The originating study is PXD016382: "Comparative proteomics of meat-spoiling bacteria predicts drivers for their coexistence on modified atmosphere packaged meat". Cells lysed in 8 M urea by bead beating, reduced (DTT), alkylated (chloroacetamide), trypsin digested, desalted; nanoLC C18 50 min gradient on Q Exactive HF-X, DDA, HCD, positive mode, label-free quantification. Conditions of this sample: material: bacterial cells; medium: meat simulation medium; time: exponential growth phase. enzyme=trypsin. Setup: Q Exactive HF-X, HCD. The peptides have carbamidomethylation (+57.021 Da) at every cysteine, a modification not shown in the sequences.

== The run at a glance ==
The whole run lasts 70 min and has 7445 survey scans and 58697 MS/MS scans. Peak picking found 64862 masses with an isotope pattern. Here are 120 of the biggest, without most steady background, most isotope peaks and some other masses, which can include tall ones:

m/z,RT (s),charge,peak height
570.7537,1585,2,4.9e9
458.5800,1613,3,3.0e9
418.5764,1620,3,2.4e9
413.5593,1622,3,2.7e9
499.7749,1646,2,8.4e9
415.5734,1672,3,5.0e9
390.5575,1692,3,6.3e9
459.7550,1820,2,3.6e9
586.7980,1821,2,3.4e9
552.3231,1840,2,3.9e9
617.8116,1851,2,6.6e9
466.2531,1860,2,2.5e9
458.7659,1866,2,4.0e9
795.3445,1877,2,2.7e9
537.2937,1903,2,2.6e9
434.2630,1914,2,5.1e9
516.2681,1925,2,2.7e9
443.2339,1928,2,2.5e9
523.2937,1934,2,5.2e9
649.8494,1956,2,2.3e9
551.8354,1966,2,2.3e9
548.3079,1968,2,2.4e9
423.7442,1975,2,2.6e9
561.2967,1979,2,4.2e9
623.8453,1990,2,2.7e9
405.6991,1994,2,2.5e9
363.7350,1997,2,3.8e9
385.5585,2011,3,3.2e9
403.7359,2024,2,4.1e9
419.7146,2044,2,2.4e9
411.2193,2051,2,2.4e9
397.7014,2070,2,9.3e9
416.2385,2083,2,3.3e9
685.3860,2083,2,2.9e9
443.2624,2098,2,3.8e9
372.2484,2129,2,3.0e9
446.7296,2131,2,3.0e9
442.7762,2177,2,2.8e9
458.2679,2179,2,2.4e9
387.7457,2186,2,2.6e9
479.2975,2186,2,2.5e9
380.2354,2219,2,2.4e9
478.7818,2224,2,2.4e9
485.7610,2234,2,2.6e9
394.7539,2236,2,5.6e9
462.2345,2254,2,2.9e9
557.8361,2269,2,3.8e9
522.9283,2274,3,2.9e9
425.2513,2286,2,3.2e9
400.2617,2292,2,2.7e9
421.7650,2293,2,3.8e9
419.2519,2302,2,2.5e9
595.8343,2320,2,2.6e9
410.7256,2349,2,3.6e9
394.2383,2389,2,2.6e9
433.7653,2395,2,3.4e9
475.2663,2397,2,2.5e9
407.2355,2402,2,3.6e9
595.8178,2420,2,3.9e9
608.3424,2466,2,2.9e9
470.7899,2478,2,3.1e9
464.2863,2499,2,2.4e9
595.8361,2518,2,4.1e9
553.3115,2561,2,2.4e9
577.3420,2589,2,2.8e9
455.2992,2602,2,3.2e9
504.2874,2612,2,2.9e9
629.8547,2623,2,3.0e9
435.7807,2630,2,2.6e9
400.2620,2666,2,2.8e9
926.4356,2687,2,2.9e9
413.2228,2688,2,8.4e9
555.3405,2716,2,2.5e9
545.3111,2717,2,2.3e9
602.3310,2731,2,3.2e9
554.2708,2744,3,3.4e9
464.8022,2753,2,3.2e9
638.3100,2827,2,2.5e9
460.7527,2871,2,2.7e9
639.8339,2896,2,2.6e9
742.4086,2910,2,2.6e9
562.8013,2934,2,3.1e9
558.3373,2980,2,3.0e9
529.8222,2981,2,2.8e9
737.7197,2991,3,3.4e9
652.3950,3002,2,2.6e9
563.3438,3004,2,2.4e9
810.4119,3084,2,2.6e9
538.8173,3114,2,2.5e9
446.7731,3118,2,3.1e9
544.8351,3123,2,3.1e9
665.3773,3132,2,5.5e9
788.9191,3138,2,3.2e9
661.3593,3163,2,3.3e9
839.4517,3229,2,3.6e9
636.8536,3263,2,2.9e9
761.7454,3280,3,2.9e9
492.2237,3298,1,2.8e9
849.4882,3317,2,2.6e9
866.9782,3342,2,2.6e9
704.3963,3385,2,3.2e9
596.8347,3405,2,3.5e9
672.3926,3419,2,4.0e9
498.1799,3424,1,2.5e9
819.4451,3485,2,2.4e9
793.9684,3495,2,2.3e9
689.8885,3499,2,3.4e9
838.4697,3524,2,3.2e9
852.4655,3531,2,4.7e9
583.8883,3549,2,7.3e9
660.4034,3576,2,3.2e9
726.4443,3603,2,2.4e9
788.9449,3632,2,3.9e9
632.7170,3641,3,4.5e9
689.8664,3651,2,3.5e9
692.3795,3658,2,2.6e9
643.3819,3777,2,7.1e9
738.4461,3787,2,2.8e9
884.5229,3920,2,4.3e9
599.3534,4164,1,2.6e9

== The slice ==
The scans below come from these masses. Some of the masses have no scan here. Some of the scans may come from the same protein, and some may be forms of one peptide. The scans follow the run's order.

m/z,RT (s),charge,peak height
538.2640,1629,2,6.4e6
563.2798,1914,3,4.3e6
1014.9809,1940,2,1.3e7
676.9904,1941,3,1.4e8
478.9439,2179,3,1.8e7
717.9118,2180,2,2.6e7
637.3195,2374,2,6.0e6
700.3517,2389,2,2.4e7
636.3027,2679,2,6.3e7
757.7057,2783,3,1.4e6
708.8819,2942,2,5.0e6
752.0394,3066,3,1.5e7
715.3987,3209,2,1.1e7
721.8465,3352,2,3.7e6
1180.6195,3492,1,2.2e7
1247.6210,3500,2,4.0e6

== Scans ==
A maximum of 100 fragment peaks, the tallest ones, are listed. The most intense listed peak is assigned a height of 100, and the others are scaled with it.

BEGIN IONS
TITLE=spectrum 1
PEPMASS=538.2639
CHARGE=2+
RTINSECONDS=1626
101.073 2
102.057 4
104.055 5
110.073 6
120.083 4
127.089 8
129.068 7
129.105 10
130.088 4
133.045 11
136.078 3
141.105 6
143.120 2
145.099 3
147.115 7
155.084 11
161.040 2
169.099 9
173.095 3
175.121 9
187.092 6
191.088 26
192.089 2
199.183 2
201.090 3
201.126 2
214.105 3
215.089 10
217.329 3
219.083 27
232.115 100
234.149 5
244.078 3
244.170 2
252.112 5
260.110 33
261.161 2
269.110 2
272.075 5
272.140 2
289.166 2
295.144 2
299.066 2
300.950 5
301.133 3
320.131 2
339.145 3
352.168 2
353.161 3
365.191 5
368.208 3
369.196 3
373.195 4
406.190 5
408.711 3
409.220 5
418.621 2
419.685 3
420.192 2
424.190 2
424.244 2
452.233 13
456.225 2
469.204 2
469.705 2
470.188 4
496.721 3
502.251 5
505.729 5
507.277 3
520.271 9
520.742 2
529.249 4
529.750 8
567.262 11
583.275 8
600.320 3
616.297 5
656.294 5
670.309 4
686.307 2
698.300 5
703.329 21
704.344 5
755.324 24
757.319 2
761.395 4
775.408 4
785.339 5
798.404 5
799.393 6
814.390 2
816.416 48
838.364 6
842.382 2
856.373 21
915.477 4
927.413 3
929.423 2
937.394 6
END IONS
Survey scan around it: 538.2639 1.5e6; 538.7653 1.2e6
Peaks accounted for:
ion	m/z
y1+ +K	147.115
y2+ +S	234.149
y3+ +M	365.191
y4+ +H	502.251
y5+ +N	616.297
y6+ +S	703.329
y6++	352.168
y7+ +L	816.416
y7++	408.711
y8+ +V	915.477
b2+ +CV	260.110
b3+ +L	373.195
b7+	842.382
y1-H2O+	129.105
y1-NH3+	130.088
y6-NH3+	686.307
y7-H2O+	798.404
y7-NH3+	799.393
a1+	133.045
a2+	232.115
p-NH3++	529.750
int. MS-CO	191.088
int. LS	201.126
int. MS	219.083
int. NH	252.112
int. HM	269.110
int. SNH	339.145
int. LSNH	452.233
int. SNHM	470.188
immonium M	104.055
immonium H	110.073
int. MS-CO isotope	192.089
Peptide matches:
* CVLSNHMSK (99%)
Protein: Collagenase-like protease (yrrO, A0A1D2LTC6)

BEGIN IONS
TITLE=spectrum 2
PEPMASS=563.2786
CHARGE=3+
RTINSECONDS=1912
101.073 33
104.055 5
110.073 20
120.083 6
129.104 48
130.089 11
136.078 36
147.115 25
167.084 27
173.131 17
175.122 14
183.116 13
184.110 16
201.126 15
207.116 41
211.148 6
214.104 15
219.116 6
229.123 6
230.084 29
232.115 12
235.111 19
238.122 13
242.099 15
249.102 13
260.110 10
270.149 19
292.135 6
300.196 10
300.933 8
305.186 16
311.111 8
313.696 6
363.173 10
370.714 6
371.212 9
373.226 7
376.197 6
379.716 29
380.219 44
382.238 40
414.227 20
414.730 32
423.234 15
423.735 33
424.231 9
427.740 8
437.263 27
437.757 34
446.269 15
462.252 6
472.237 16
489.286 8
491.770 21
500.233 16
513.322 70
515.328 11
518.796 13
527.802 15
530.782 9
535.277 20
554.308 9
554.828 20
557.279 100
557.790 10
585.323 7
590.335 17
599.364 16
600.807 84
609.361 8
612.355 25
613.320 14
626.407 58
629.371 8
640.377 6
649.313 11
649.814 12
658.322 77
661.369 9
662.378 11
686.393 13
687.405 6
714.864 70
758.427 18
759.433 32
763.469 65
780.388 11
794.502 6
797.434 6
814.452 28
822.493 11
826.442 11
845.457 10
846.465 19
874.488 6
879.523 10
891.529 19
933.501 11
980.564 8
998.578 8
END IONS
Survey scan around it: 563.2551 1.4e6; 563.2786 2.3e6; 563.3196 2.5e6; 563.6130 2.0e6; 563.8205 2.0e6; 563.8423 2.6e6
Peaks accounted for:
ion	m/z
y1+ +R	175.122
y4++ +DAN	238.122
y6+ +KR	759.433
y6++	380.219
y7+ +S	846.465
y7++	423.735
y9++ +HM	557.790
y11++ +SN	658.322
y12++ +L	714.864
b2+ +CV	260.110
y5-H2O+	613.320
y6-H2O++	371.212
y7-H2O++	414.730
y11-H2O++	649.313
y11-NH3++	649.814
b2-H2O+	242.099
a2+	232.115
p-H2O+++	557.279
immonium M	104.055
immonium H	110.073
Peptide matches:
* CVLSNHMSKRDANR (30%)
Protein: Collagenase-like protease (yrrO, A0A1D2LTC6), if the peptide is right
Likely interfering peptide: AYQHLGRPLA [z=2] - b2+ 235.111, y3+ 300.196, b3+ 363.173, b4+ 500.233, y5+ 513.322, y6+ 626.407, y7+ 763.469, b7+ 826.442, y8+ 891.529

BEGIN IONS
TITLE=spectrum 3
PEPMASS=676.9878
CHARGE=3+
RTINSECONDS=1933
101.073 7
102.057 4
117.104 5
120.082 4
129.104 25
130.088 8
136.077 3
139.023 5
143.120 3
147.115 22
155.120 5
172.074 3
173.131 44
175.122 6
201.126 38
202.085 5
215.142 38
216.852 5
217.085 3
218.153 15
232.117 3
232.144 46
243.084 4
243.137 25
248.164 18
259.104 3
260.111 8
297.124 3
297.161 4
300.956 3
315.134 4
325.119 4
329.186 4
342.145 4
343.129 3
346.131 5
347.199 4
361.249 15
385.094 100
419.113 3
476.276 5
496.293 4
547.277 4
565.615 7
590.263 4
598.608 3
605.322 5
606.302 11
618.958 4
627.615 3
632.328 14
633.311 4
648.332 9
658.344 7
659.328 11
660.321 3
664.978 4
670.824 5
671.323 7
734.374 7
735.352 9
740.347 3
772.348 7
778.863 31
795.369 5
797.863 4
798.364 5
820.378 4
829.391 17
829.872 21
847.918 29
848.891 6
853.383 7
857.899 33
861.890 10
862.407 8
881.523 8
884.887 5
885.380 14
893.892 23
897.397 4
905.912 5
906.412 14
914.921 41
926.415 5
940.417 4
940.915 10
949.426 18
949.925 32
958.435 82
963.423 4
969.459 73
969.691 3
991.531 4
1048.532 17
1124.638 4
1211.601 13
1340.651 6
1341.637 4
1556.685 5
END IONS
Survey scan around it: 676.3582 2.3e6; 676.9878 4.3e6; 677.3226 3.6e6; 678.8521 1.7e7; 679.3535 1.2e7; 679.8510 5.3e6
Peaks accounted for:
ion	m/z
y1+ +K	147.115
y2+ +T	248.164
y3+ +L	361.249
y4+ +D	476.276
y5+ +E	605.322
y6+ +E	734.374
y9+ +GEK	1048.532
y10+ +Y	1211.601
y10++	606.302
y11+ +E	1340.651
y11++	670.824
y12++ +E	735.352
y13++ +S	778.863
y14++ +T	829.391
y15++ +G	857.899
y16++ +N	914.921
y17++ +S	958.435
b2+ +IS	201.126
y1-H2O+	129.104
y1-NH3+	130.088
y14-H2O++	820.378
y15-H2O++	848.891
y16-H2O++	905.912
y16-NH3++	906.412
y17-H2O++	949.426
y17-NH3++	949.925
b3-H2O+	297.161
b9-H2O+	963.423
a2+	173.131
int. NG	172.074
int. SN	202.085
int. LT	215.142
int. SE	217.085
int. SEE	346.131
immonium E	102.057
immonium Y	136.077
y11++ isotope	671.323
Peptide matches:
* ISNGTSEEYGEKEEDLTK (99%)
Protein: Bacteriocin transport accessory protein (BTBSAS_310005, A0A2X0S3K6)

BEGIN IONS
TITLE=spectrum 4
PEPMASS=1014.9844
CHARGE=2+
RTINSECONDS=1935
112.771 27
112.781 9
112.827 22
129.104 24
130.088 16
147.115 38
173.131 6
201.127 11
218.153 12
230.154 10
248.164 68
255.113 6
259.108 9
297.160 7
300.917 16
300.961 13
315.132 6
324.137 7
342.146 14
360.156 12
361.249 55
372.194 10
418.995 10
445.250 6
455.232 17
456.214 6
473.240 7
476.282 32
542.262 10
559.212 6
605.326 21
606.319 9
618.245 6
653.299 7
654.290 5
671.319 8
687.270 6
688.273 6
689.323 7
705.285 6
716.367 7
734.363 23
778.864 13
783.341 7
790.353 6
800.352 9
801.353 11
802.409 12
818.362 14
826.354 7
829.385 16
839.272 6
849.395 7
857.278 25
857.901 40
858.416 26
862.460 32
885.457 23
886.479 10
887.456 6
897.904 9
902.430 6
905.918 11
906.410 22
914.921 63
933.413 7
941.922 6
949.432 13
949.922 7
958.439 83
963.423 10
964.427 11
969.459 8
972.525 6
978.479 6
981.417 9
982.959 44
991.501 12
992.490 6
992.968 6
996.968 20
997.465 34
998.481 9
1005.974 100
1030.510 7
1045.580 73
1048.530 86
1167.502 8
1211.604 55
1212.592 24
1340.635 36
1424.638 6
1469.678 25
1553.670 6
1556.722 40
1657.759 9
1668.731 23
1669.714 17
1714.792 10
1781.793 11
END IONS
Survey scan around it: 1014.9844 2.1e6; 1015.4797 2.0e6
Same neutral mass as scan 3, at another charge and at about the same time. Recurring here: that scan's y9+, y10+, y11+, y13++, y14++, y15++, y16++ and y17++.
Peaks accounted for:
ion	m/z
y1+ +K	147.115
y2+ +T	248.164
y3+ +L	361.249
y4+ +D	476.282
y5+ +E	605.326
y6+ +E	734.363
y7+ +K	862.460
y8+ +E	991.501
y9+ +G	1048.530
y10+ +Y	1211.604
y11+ +E	1340.635
y12+ +E	1469.678
y13+ +S	1556.722
y13++	778.864
y14+ +T	1657.759
y14++	829.385
y15+ +G	1714.792
y15++	857.901
y16++ +N	914.921
y17++ +S	958.439
b2+ +IS	201.127
b4+ +NG	372.194
b5+ +T	473.240
b7+ +SE	689.323
b8+ +E	818.362
b9+ +Y	981.417
b11+ +GE	1167.502
b13+ +KE	1424.638
b14+ +E	1553.670
b15+ +D	1668.731
b16+ +L	1781.793
b17++ +T	941.922
y1-H2O+	129.104
y1-NH3+	130.088
y2-H2O+	230.154
y6-H2O+	716.367
y9-H2O+	1030.510
y15-NH3++	849.395
y16-H2O++	905.918
y16-NH3++	906.410
y17-H2O++	949.432
y17-NH3++	949.922
b3-H2O+	297.160
b5-H2O+	455.232
b5-NH3+	456.214
b6-H2O+	542.262
b7-H2O+	671.319
b8-H2O+	800.352
b9-H2O+	963.423
b15-NH3++	826.354
b17-NH3++	933.413
a2+	173.131
p-H2O++	1005.974
int. SNG	259.108
int. SNGT	360.156
b9-H2O+ isotope	964.427
Peptide matches:
* ISNGTSEEYGEKEEDLTK (99%)
Protein: Bacteriocin transport accessory protein (BTBSAS_310005, A0A2X0S3K6)

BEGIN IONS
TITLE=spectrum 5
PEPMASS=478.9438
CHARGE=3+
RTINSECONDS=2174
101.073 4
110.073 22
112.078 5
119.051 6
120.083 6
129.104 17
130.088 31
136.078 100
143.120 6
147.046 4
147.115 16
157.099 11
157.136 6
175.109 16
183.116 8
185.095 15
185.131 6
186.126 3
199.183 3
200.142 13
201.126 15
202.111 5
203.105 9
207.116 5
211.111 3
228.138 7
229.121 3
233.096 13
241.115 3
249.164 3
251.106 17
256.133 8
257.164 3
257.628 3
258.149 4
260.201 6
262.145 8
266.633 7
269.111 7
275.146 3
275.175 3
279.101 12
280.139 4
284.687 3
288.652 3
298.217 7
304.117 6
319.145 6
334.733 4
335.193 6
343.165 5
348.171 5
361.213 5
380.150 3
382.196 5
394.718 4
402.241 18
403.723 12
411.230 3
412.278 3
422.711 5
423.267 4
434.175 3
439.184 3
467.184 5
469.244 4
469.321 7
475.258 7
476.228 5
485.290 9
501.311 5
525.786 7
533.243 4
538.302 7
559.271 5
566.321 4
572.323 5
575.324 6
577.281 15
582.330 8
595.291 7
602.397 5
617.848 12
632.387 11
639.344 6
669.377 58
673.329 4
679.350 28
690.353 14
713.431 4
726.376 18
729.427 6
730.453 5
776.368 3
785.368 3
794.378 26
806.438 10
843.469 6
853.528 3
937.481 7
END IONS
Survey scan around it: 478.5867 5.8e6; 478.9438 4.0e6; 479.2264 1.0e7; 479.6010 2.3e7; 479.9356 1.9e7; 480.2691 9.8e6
Peaks accounted for:
ion	m/z
y1+ +K	147.115
y2+ +Q	275.175
y5+ +SNV	575.324
y6+ +D	690.353
b2+ +KQ	257.164
b4+ +VL	469.321
b5+ +Y	632.387
y1-H2O+	129.104
y1-NH3+	130.088
y2-NH3+	258.149
y6-NH3+	673.329
b2-H2O++	120.083
b7-NH3+	843.469
immonium Q	101.073
immonium Y	136.078
Peptide matches:
* KQVLYLDSNVQK (99%)
Protein: Bacteriocin transport accessory protein (BTBSAS_310005, A0A2X0S3K6)
Likely interfering peptide: TTAIIMHPSPVNR [z=3] - b2+ 203.105, y4+ 485.290, y5+ 572.323, y6+ 669.377, y7+ 806.438, y8+ 937.481

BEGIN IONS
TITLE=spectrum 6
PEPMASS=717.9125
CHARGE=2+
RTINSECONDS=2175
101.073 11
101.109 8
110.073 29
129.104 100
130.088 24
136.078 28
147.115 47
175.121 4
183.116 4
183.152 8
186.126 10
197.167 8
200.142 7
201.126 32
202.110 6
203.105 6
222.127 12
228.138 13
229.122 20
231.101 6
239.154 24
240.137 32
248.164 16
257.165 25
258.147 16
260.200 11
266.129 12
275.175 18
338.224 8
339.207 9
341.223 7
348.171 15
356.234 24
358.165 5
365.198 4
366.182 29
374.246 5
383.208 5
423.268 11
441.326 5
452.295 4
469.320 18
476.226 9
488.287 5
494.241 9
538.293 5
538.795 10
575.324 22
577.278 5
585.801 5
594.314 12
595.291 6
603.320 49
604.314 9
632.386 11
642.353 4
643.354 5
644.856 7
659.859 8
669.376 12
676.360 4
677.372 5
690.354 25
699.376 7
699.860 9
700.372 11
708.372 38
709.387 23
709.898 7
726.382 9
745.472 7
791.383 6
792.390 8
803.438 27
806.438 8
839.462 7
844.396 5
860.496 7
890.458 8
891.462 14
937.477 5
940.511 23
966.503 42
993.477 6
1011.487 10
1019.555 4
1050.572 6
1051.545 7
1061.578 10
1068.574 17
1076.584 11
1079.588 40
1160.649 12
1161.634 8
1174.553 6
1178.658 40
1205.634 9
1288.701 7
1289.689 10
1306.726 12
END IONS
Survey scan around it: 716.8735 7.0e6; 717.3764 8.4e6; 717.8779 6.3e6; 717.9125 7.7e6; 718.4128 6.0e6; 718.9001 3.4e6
The same neutral mass as scan 5, at another charge and at about the same time. The peaks in common include scan 5's b2+, b4+, b5+, y1+, y2+, y5+ and y6+.
Peaks accounted for:
ion	m/z
y1+ +K	147.115
y2+ +Q	275.175
y3+ +V	374.246
y4+ +N	488.287
y5+ +S	575.324
y6+ +D	690.354
y7+ +L	803.438
y8+ +Y	966.503
y9+ +L	1079.588
y10+ +V	1178.658
y11+ +Q	1306.726
b2+ +KQ	257.165
b3+ +V	356.234
b4+ +L	469.320
b5+ +Y	632.386
b6+ +L	745.472
b7+ +D	860.496
b9+ +SN	1061.578
b10+ +V	1160.649
b11+ +Q	1288.701
b11++	644.856
y1-H2O+	129.104
y1-NH3+	130.088
y2-NH3+	258.147
y10-NH3+	1161.634
y11-NH3+	1289.689
b2-H2O+	239.154
b2-NH3+	240.137
b3-H2O+	338.224
b3-NH3+	339.207
b4-NH3+	452.295
a1+	101.109
a4+	441.326
int. QV-CO	200.142
int. QV	228.138
int. QVL	341.223
immonium Q	101.073
immonium Y	136.078
Peptide matches:
* KQVLYLDSNVQK (99%)
Protein: Bacteriocin transport accessory protein (BTBSAS_310005, A0A2X0S3K6)
Likely interfering peptide: DLEGKVDAEEVTK [z=2] - b2+ 229.122, y2+ 248.164, b3+ 358.165, b6+ 642.353, y6+ 676.360, y8+ 890.458

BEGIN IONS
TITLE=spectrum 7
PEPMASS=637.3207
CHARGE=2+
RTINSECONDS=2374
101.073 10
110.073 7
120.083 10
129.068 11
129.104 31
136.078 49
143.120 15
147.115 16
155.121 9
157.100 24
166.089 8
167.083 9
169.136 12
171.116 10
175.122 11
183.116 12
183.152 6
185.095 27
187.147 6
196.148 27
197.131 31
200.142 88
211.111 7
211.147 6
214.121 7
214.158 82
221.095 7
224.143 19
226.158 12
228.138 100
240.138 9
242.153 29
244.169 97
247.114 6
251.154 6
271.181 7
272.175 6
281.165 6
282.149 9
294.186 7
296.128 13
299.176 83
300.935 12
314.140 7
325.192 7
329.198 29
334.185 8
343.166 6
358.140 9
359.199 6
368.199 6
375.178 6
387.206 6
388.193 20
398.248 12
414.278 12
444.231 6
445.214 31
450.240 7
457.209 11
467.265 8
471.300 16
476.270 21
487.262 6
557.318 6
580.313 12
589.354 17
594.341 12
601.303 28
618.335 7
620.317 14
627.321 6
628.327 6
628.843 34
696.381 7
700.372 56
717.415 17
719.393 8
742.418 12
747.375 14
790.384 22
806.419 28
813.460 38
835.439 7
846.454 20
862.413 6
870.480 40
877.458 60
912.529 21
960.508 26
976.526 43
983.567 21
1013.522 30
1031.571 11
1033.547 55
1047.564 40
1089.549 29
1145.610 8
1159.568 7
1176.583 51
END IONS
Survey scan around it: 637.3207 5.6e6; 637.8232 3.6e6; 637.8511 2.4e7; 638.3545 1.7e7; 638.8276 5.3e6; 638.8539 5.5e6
Peaks accounted for:
ion	m/z
y1+ +R	175.122
y2+ +P	272.175
y3+ +G	329.198
y4+ +F	476.270
y5+ +L	589.354
y6+ +Q	717.415
y7+ +E	846.454
y8+ +N	960.508
y9+ +E	1089.549
y10+ +S	1176.583
b2+ +PS	185.095
b3+ +E	314.140
y10-NH3+	1159.568
b2-H2O+	167.083
b3-H2O+	296.128
a2+	157.100
immonium Q	101.073
immonium F	120.083
Peptide matches:
* PSENEQLFGPR (99%)
Protein: Collagenase-like protease (yrrO, A0A1D2LTC6)

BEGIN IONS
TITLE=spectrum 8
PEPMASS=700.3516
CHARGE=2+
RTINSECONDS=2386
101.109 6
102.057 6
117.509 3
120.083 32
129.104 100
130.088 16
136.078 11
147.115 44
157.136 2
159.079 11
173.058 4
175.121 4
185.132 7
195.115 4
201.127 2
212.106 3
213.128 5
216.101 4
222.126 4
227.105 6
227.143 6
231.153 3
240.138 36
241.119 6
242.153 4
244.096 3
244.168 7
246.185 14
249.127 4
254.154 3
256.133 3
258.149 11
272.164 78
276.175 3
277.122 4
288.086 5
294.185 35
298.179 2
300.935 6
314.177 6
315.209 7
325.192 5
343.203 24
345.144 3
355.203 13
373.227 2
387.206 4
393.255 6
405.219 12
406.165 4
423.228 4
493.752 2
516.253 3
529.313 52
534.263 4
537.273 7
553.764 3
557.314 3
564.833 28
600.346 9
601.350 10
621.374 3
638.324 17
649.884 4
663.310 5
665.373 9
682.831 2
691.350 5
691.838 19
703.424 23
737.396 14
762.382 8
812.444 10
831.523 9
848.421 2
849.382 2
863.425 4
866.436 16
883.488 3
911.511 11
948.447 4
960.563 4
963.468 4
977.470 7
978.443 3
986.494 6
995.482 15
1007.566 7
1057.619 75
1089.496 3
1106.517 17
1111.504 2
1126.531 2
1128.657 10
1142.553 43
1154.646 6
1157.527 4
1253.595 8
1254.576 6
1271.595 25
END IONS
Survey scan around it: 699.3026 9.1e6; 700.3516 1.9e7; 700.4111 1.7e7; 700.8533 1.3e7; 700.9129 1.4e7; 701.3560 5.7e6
Peaks accounted for:
ion	m/z
y1+ +K	147.115
y2+ +F	294.185
y3+ +E	423.228
y4+ +N	537.273
y5+ +T	638.324
y6+ +V	737.396
y7+ +E	866.436
y8+ +E	995.482
y9+ +F	1142.553
y10+ +E	1271.595
b2+ +KE	258.149
b3+ +F	405.219
b4+ +E	534.263
b5+ +E	663.310
b6+ +V	762.382
b7+ +T	863.425
b8+ +N	977.470
b9+ +E	1106.517
b9++	553.764
b10+ +F	1253.595
y1-H2O+	129.104
y1-NH3+	130.088
y2-H2O+	276.175
y7-H2O+	848.421
y10-NH3+	1254.576
b2-H2O+	240.138
b2-NH3+	241.119
b3-H2O+	387.206
b4-H2O+	516.253
b9-NH3+	1089.496
a1+	101.109
p-H2O++	691.350
p-NH3++	691.838
int. TNE	345.144
int. EFE	406.165
immonium E	102.057
immonium F	120.083
Peptide matches:
* KEFEEVTNEFK (99%)
Protein: Bacteriocin transport accessory protein (BTBSAS_310005, A0A2X0S3K6)
Likely interfering peptide: TGLAPEKPNVFVK [z=2] - b2+ 159.079, y2+ 246.185, b3+ 272.164, b4+ 343.203, y3+ 393.255, y6+ 703.424, y7+ 831.523, y8+ 960.563, b10+ 1007.566, y9+ 1057.619, y10+ 1128.657

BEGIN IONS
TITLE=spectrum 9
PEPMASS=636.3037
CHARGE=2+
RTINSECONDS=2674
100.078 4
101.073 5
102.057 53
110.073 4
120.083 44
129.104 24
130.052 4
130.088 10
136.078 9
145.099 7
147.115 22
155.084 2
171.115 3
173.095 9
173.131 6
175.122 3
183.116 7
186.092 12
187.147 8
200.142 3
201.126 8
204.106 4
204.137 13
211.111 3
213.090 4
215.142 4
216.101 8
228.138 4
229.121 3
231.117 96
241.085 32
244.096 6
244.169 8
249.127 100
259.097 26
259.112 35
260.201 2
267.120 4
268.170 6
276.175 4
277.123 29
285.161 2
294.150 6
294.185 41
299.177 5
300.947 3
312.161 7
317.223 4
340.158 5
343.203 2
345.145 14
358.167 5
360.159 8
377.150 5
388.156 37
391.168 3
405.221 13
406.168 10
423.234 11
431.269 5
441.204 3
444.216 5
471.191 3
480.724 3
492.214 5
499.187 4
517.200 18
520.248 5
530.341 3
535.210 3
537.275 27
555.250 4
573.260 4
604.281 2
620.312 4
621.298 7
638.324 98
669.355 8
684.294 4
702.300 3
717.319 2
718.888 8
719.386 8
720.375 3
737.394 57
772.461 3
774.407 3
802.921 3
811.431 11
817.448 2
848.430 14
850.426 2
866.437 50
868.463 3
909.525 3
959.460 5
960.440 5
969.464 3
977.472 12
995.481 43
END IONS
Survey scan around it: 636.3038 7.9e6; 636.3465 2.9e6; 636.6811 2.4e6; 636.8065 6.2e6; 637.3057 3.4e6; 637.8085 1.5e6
Compared with scan 8, the neutral mass is about 128.10 Da lighter. Shared peaks include scan 8's y1+, y2+, y3+, y4+, y5+, y6+, y7+ and y8+. Moved by the same mass: scan 8's b3+ to 277.123 (b2+ here), b4+ to 406.168 (b3+ here), b5+ to 535.210 (b4+ here).
Peaks accounted for:
ion	m/z
y1+ +K	147.115
y2+ +F	294.185
y3+ +E	423.234
y4+ +N	537.275
y5+ +T	638.324
y6+ +V	737.394
y7+ +E	866.437
y8+ +E	995.481
b2+ +EF	277.123
b3+ +E	406.168
b4+ +E	535.210
y1-H2O+	129.104
y1-NH3+	130.088
y2-H2O+	276.175
y3-H2O+	405.221
y4-NH3+	520.248
y5-H2O+	620.312
y5-NH3+	621.298
y6-H2O+	719.386
y7-H2O+	848.430
y8-H2O+	977.472
b2-H2O+	259.112
b3-H2O+	388.156
b4-H2O+	517.200
b6-H2O+	717.319
a1+	102.057
a2+	249.127
int. VT-CO	173.131
int. VT-H2O	183.116
int. VT	201.126
int. EV-H2O	211.111
int. TN	216.101
int. EV	229.121
int. EE-H2O	241.085
int. NE	244.096
int. EE	259.097
int. EEV-H2O	340.158
int. TNE	345.145
int. EEV	358.167
int. NEF	391.168
int. EVTN	444.216
int. TNEF	492.214
immonium F	120.083
Peptide matches:
* EFEEVTNEFK (99%)
Protein: Bacteriocin transport accessory protein (BTBSAS_310005, A0A2X0S3K6)

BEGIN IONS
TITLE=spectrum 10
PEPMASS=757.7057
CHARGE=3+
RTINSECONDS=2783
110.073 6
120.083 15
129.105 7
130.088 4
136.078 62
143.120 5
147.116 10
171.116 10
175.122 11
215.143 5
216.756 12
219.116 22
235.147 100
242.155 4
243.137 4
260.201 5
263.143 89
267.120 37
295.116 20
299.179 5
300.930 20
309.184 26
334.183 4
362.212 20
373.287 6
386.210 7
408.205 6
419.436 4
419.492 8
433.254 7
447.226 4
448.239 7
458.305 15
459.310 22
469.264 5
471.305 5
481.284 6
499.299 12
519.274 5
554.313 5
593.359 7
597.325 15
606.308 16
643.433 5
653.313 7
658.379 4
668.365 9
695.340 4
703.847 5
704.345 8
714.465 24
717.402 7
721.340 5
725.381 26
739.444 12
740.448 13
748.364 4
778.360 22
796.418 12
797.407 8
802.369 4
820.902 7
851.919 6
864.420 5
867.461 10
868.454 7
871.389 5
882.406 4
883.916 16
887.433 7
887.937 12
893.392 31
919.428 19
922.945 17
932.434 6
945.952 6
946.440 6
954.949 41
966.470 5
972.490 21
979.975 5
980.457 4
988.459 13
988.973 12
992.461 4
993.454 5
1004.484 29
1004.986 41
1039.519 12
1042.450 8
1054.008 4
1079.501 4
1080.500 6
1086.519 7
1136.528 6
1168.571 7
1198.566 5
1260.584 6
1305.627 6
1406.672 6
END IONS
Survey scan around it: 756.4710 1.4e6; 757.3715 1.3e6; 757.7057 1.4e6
Peaks accounted for:
ion	m/z
y1+ +R	175.122
y3+ +FF	469.264
y5+ +GA	597.325
y6+ +A	668.365
y7+ +G	725.381
y8+ +A	796.418
y9+ +A	867.461
y11+ +GD	1039.519
y12+ +E	1168.571
y13+ +H	1305.627
y13++	653.313
y14+ +T	1406.672
y14++	703.847
y17++ +NM(ox)V	883.916
y18++ +A	919.428
y19++ +A	954.949
y20++ +V	1004.484
b2+ +VY	263.143
b3+ +V	362.212
b4+ +A	433.254
y18-CH4SO++	887.433
y19-CH4SO++	922.945
y19-H2O++	945.952
y19-NH3++	946.440
y20-CH4SO++	972.490
a2+	235.147
int. VAA	242.155
int. YVA	334.183
immonium H	110.073
immonium F	120.083
immonium Y	136.078
y14++ isotope	704.345
y18-CH4SO++ isotope	887.937
y20++ isotope	1004.986
Peptide matches:
* VYVAANM(ox)VTHEGDAAGAGAFFR with an M+1 precursor (99%)
Protein: Collagenase-like protease (yrrO, A0A1D2LTC6)

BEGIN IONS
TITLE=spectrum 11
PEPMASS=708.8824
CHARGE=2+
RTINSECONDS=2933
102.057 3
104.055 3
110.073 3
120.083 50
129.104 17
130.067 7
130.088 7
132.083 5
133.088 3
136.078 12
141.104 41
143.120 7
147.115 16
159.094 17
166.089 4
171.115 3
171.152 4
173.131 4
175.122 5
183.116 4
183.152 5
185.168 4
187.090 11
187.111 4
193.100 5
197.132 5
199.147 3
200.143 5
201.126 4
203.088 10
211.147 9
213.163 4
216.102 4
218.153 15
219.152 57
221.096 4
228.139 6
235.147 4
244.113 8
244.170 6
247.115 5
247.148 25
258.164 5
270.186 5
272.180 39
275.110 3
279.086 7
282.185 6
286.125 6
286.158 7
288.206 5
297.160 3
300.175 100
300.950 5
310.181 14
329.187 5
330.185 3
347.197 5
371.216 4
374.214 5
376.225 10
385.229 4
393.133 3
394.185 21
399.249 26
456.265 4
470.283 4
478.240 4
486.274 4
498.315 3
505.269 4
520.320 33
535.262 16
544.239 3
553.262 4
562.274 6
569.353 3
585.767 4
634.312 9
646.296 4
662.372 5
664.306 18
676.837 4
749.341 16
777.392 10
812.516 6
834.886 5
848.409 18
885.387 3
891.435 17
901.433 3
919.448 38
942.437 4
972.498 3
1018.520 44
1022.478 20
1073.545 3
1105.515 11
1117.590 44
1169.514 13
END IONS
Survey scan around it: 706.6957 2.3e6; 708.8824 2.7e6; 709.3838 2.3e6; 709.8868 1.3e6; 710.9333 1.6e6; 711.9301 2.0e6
Peaks accounted for:
ion	m/z
y1+ +K	147.115
y3+ +TQ	376.225
y4+ +E	505.269
y5+ +E	634.312
y6+ +D	749.341
y7+ +V	848.409
y8+ +A	919.448
y9+ +V	1018.520
y10+ +V	1117.590
b2+ +IW	300.175
b3+ +V	399.249
b4+ +V	498.315
b5+ +A	569.353
y1-H2O+	129.104
y1-NH3+	130.088
y8-H2O+	901.433
a2+	272.180
int. VVA	270.186
int. WVV	385.229
int. WVVA	456.265
immonium E	102.057
immonium W	159.094
Peptide matches:
* IWVVAVDEETQK (99%)
Protein: Dephospho-CoA kinase (coaE, A0A1D2K8R8)
Likely interfering peptide: FVM(ox)MNIEGMEAK [z=2] - y2+ 218.153, b2+ 247.148, y3+ 347.197, b3+ 394.185, y4+ 478.240, y5+ 535.262, y6+ 664.306, y7+ 777.392, y8+ 891.435, y9+ 1022.478, y10+ 1169.514

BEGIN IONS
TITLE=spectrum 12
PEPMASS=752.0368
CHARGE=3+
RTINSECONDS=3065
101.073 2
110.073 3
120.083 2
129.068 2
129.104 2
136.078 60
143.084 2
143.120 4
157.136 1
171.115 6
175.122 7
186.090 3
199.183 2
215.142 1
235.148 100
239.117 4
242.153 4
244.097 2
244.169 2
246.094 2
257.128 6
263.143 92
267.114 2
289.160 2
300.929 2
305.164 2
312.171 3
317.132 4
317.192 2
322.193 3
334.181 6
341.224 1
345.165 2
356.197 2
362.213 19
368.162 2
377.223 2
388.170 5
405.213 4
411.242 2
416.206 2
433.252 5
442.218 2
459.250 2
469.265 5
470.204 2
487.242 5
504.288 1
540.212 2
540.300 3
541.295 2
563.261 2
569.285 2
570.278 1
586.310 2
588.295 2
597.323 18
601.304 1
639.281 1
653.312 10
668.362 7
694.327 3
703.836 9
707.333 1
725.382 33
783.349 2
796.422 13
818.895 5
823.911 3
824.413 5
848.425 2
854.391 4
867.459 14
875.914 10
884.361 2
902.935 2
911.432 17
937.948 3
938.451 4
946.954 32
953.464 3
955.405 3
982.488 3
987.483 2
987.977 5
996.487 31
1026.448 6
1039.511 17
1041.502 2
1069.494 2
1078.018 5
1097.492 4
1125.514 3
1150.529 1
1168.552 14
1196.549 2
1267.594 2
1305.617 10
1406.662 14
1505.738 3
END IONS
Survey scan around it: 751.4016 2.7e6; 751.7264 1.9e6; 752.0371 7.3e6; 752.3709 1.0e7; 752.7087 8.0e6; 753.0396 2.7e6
Peaks accounted for:
ion	m/z
y1+ +R	175.122
y2+ +F	322.193
y3+ +F	469.265
y4+ +A	540.300
y5+ +G	597.323
y6+ +A	668.362
y7+ +G	725.382
y8+ +A	796.422
y9+ +A	867.459
y10+ +D	982.488
y11+ +G	1039.511
y12+ +E	1168.552
y13+ +H	1305.617
y13++	653.312
y14+ +T	1406.662
y14++	703.836
y15+ +V	1505.738
y16++ +M	818.895
y17++ +N	875.914
y18++ +A	911.432
y19++ +A	946.954
y20++ +V	996.487
y21++ +Y	1078.018
b2+ +VY	263.143
b3+ +V	362.213
b4+ +A	433.252
b5+ +A	504.288
b13++	694.327
y2-NH3+	305.164
y19-H2O++	937.948
y20-H2O++	987.483
y20-NH3++	987.977
b6-NH3+	601.304
a2+	235.148
int. AG-CO	101.073
int. AG	129.068
int. AA	143.084
int. VA-CO	143.120
int. VA	171.115
int. AN	186.090
int. TH	239.117
int. VAA	242.153
int. GDA	244.097
int. NM	246.094
int. AAN	257.128
int. HE	267.114
int. ANM	317.132
int. YVA	334.181
int. NMV	345.165
int. VAAN	356.197
int. THE	368.162
int. AANM	388.170
immonium H	110.073
immonium F	120.083
immonium Y	136.078
y19-H2O++ isotope	938.451
Peptide matches:
* VYVAANMVTHEGDAAGAGAFFR (99%)
Protein: Collagenase-like protease (yrrO, A0A1D2LTC6)

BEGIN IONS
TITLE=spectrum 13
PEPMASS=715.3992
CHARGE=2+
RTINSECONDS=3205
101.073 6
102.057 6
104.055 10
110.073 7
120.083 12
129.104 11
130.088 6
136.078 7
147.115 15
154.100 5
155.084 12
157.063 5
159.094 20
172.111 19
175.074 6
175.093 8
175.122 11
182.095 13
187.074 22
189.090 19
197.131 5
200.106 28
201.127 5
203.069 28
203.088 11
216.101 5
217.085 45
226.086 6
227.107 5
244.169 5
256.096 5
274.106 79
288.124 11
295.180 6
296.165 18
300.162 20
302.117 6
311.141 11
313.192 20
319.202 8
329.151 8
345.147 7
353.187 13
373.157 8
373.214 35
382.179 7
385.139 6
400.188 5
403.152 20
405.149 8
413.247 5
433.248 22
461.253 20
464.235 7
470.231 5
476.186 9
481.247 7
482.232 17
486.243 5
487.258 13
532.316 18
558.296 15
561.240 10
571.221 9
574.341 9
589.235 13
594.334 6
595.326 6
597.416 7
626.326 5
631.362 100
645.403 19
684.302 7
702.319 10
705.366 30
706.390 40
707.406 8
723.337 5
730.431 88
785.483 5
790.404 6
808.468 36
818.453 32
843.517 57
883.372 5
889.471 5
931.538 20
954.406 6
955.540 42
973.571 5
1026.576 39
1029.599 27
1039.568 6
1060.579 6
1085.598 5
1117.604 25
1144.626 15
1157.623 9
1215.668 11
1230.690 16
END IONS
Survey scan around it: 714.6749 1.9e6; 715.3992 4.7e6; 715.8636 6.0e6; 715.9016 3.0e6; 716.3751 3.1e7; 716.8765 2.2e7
Peaks accounted for:
ion	m/z
y1+ +K	147.115
y3+ +PE	373.214
y4+ +N	487.258
y5+ +A	558.296
y6+ +F	705.366
y6++	353.187
y7+ +I	818.453
y8+ +I	931.538
y9+ +E	1060.579
y10+ +G	1117.604
y11+ +L	1230.690
b2+ +QA	200.106
b3+ +L	313.192
y1-H2O+	129.104
y1-NH3+	130.088
y4-NH3+	470.231
b2-H2O+	182.095
b3-H2O+	295.180
b3-NH3+	296.165
b5-H2O+	481.247
b5-NH3+	482.232
b6-H2O+	594.334
b10-H2O+	1039.568
a1+	101.073
a2+	172.111
p-H2O++	706.390
int. LGE	300.162
int. LGEI	413.247
immonium E	102.057
immonium F	120.083
Peptide matches:
* QALGEIIFANPEK (99%)
Protein: Dephospho-CoA kinase (coaE, A0A1D2K8R8)
Likely interfering peptide: SEADWLVGINATR [z=2] - y1+ 175.122, b2+ 217.085, b3+ 288.124, b4+ 403.152, y4+ 461.253, y5+ 574.341, b5+ 589.235, y6+ 631.362, b6+ 702.319, y7+ 730.431, y8+ 843.517, y9+ 1029.599, y10+ 1144.626, y11+ 1215.668

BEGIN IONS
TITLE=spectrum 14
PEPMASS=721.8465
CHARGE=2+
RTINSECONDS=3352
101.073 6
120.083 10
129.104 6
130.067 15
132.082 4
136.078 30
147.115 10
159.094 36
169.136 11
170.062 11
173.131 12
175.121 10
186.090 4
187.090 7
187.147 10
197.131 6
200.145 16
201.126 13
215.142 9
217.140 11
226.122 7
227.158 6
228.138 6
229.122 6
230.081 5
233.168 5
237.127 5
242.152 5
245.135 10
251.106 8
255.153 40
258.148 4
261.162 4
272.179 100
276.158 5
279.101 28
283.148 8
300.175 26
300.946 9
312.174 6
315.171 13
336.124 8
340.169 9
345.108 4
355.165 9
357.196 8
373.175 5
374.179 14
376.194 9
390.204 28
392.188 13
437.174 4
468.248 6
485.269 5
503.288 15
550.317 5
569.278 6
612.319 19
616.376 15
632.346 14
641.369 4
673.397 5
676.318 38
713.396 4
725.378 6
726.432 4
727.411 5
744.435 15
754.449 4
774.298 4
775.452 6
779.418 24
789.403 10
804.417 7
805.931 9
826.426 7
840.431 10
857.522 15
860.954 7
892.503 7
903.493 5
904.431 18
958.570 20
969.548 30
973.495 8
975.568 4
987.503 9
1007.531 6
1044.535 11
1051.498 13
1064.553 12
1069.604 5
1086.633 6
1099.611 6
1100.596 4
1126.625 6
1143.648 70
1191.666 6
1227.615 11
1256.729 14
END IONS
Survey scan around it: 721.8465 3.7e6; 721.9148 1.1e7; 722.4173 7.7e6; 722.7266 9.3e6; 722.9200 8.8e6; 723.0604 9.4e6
Peaks accounted for:
ion	m/z
y1+ +R	175.121
y6+	676.318
y7+ +L	789.403
y8+ +D	904.431
y9+ +F	1051.498
b2+ +YD	279.101
b3+ +L	392.188
y6-CH4SO+	612.319
y8-CH4SO+	840.431
y9-CH4SO+	987.503
y10-CH4SO+	1100.596
b3-H2O+	374.179
a2+	251.106
immonium F	120.083
immonium Y	136.078
Peptide matches:
* YDLFDLPM(ox)AGER (90%)
Protein: Collagenase-like protease (yrrO, A0A1D2LTC6)
Likely interfering peptide: LTYGDIFGSEALR [z=2] - b2+ 215.142, y6+ 632.346, y7+ 779.418, y8+ 892.503, y9+ 1007.531, y10+ 1064.553, y11+ 1227.615

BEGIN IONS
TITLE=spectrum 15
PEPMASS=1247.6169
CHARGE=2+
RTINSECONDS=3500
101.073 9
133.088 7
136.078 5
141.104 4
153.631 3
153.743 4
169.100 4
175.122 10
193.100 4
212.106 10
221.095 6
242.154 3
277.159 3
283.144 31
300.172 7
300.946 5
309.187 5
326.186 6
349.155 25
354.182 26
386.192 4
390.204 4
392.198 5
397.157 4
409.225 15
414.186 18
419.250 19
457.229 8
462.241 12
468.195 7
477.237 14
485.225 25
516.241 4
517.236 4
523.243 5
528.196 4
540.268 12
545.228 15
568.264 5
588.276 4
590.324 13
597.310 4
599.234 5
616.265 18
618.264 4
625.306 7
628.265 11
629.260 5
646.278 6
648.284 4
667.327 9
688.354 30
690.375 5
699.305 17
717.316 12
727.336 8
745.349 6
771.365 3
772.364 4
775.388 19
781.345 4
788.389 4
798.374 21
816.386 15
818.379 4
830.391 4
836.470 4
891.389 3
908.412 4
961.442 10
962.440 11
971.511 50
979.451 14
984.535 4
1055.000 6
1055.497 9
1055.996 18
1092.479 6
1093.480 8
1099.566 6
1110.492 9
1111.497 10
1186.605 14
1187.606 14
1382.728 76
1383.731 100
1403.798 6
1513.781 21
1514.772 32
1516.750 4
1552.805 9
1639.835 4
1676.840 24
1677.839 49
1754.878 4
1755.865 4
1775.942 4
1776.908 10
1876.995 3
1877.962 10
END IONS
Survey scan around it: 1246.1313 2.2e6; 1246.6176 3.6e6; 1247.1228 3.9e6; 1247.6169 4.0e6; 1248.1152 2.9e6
Peaks accounted for:
ion	m/z
y1+ +R	175.122
y3+ +MI	419.250
y6+ +PGD	688.354
y7+ +S	775.388
y9+ +PV	971.511
y10+ +Q	1099.566
y11+ +S	1186.605
y13+ +PV	1382.728
y14+ +M	1513.781
y15+ +Y	1676.840
b2+ +AP	169.100
b3+ +N	283.144
b4+ +A	354.182
b5+ +M	485.225
b6+ +M	616.265
b7+ +T	717.316
b8+ +V	816.386
b9+ +Y	979.451
b10+ +M	1110.492
b5-NH3+	468.195
b6-NH3+	599.234
b7-H2O+	699.305
b8-H2O+	798.374
b9-H2O+	961.442
b10-H2O+	1092.479
a2+	141.104
a4+	326.186
a5+	457.229
a8+	788.389
int. PN	212.106
int. PNAM	414.186
int. PNAMM	545.228
int. PNAMMT	646.278
immonium Q	101.073
immonium Y	136.078
b9-H2O+ isotope	962.440
b10-H2O+ isotope	1093.480
b10+ isotope	1111.497
y11+ isotope	1187.606
y13+ isotope	1383.731
y14+ isotope	1514.772
y15+ isotope	1677.839
Peptide matches:
* APNAMMTVYMPVSQPVSPGDMIR with an M+2 precursor (99%)
Protein: Collagenase-like protease (yrrO, A0A1D2LTC6)

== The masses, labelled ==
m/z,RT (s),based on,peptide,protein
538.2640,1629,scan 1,CVLSNHMSK,yrrO
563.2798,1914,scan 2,CVLSNHMSKRDANR (only a guess),"yrrO, if the peptide is right"
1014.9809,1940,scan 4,ISNGTSEEYGEKEEDLTK,Bacteriocin transport accessory protein (A0A2X0S3K6)
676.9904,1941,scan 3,ISNGTSEEYGEKEEDLTK,Bacteriocin transport accessory protein (A0A2X0S3K6)
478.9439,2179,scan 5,KQVLYLDSNVQK,Bacteriocin transport accessory protein (A0A2X0S3K6)
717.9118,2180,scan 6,KQVLYLDSNVQK,Bacteriocin transport accessory protein (A0A2X0S3K6)
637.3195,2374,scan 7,PSENEQLFGPR,yrrO
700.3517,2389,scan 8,KEFEEVTNEFK,Bacteriocin transport accessory protein (A0A2X0S3K6)
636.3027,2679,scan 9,EFEEVTNEFK,Bacteriocin transport accessory protein (A0A2X0S3K6)
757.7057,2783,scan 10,VYVAANM(ox)VTHEGDAAGAGAFFR with an M+1 precursor,yrrO
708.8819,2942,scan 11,IWVVAVDEETQK,coaE
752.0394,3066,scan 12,VYVAANMVTHEGDAAGAGAFFR,yrrO
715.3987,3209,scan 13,QALGEIIFANPEK,coaE
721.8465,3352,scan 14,YDLFDLPM(ox)AGER,yrrO
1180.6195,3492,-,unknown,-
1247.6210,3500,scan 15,APNAMMTVYMPVSQPVSPGDMIR with an M+2 precursor,yrrO

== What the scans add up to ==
- Scans 1, 7, 10, 12, 14 and 15: 5 peptides of Collagenase-like protease (yrrO, A0A1D2LTC6). These scans cover residues 66-87, 180-188, 204-215, 312-322 and 386-408 of its 411 residues. Scan 2 may belong here too.
- Scans 3, 4, 5, 6, 8 and 9: 4 peptides of Bacteriocin transport accessory protein (BTBSAS_310005, A0A2X0S3K6). These scans cover residues 122-133, 138-148 and 158-175 of its 180 residues.
- Scans 11 and 13: 2 peptides of Dephospho-CoA kinase (coaE, A0A1D2K8R8). These scans cover residues 67-79 and 129-140 of its 199 residues.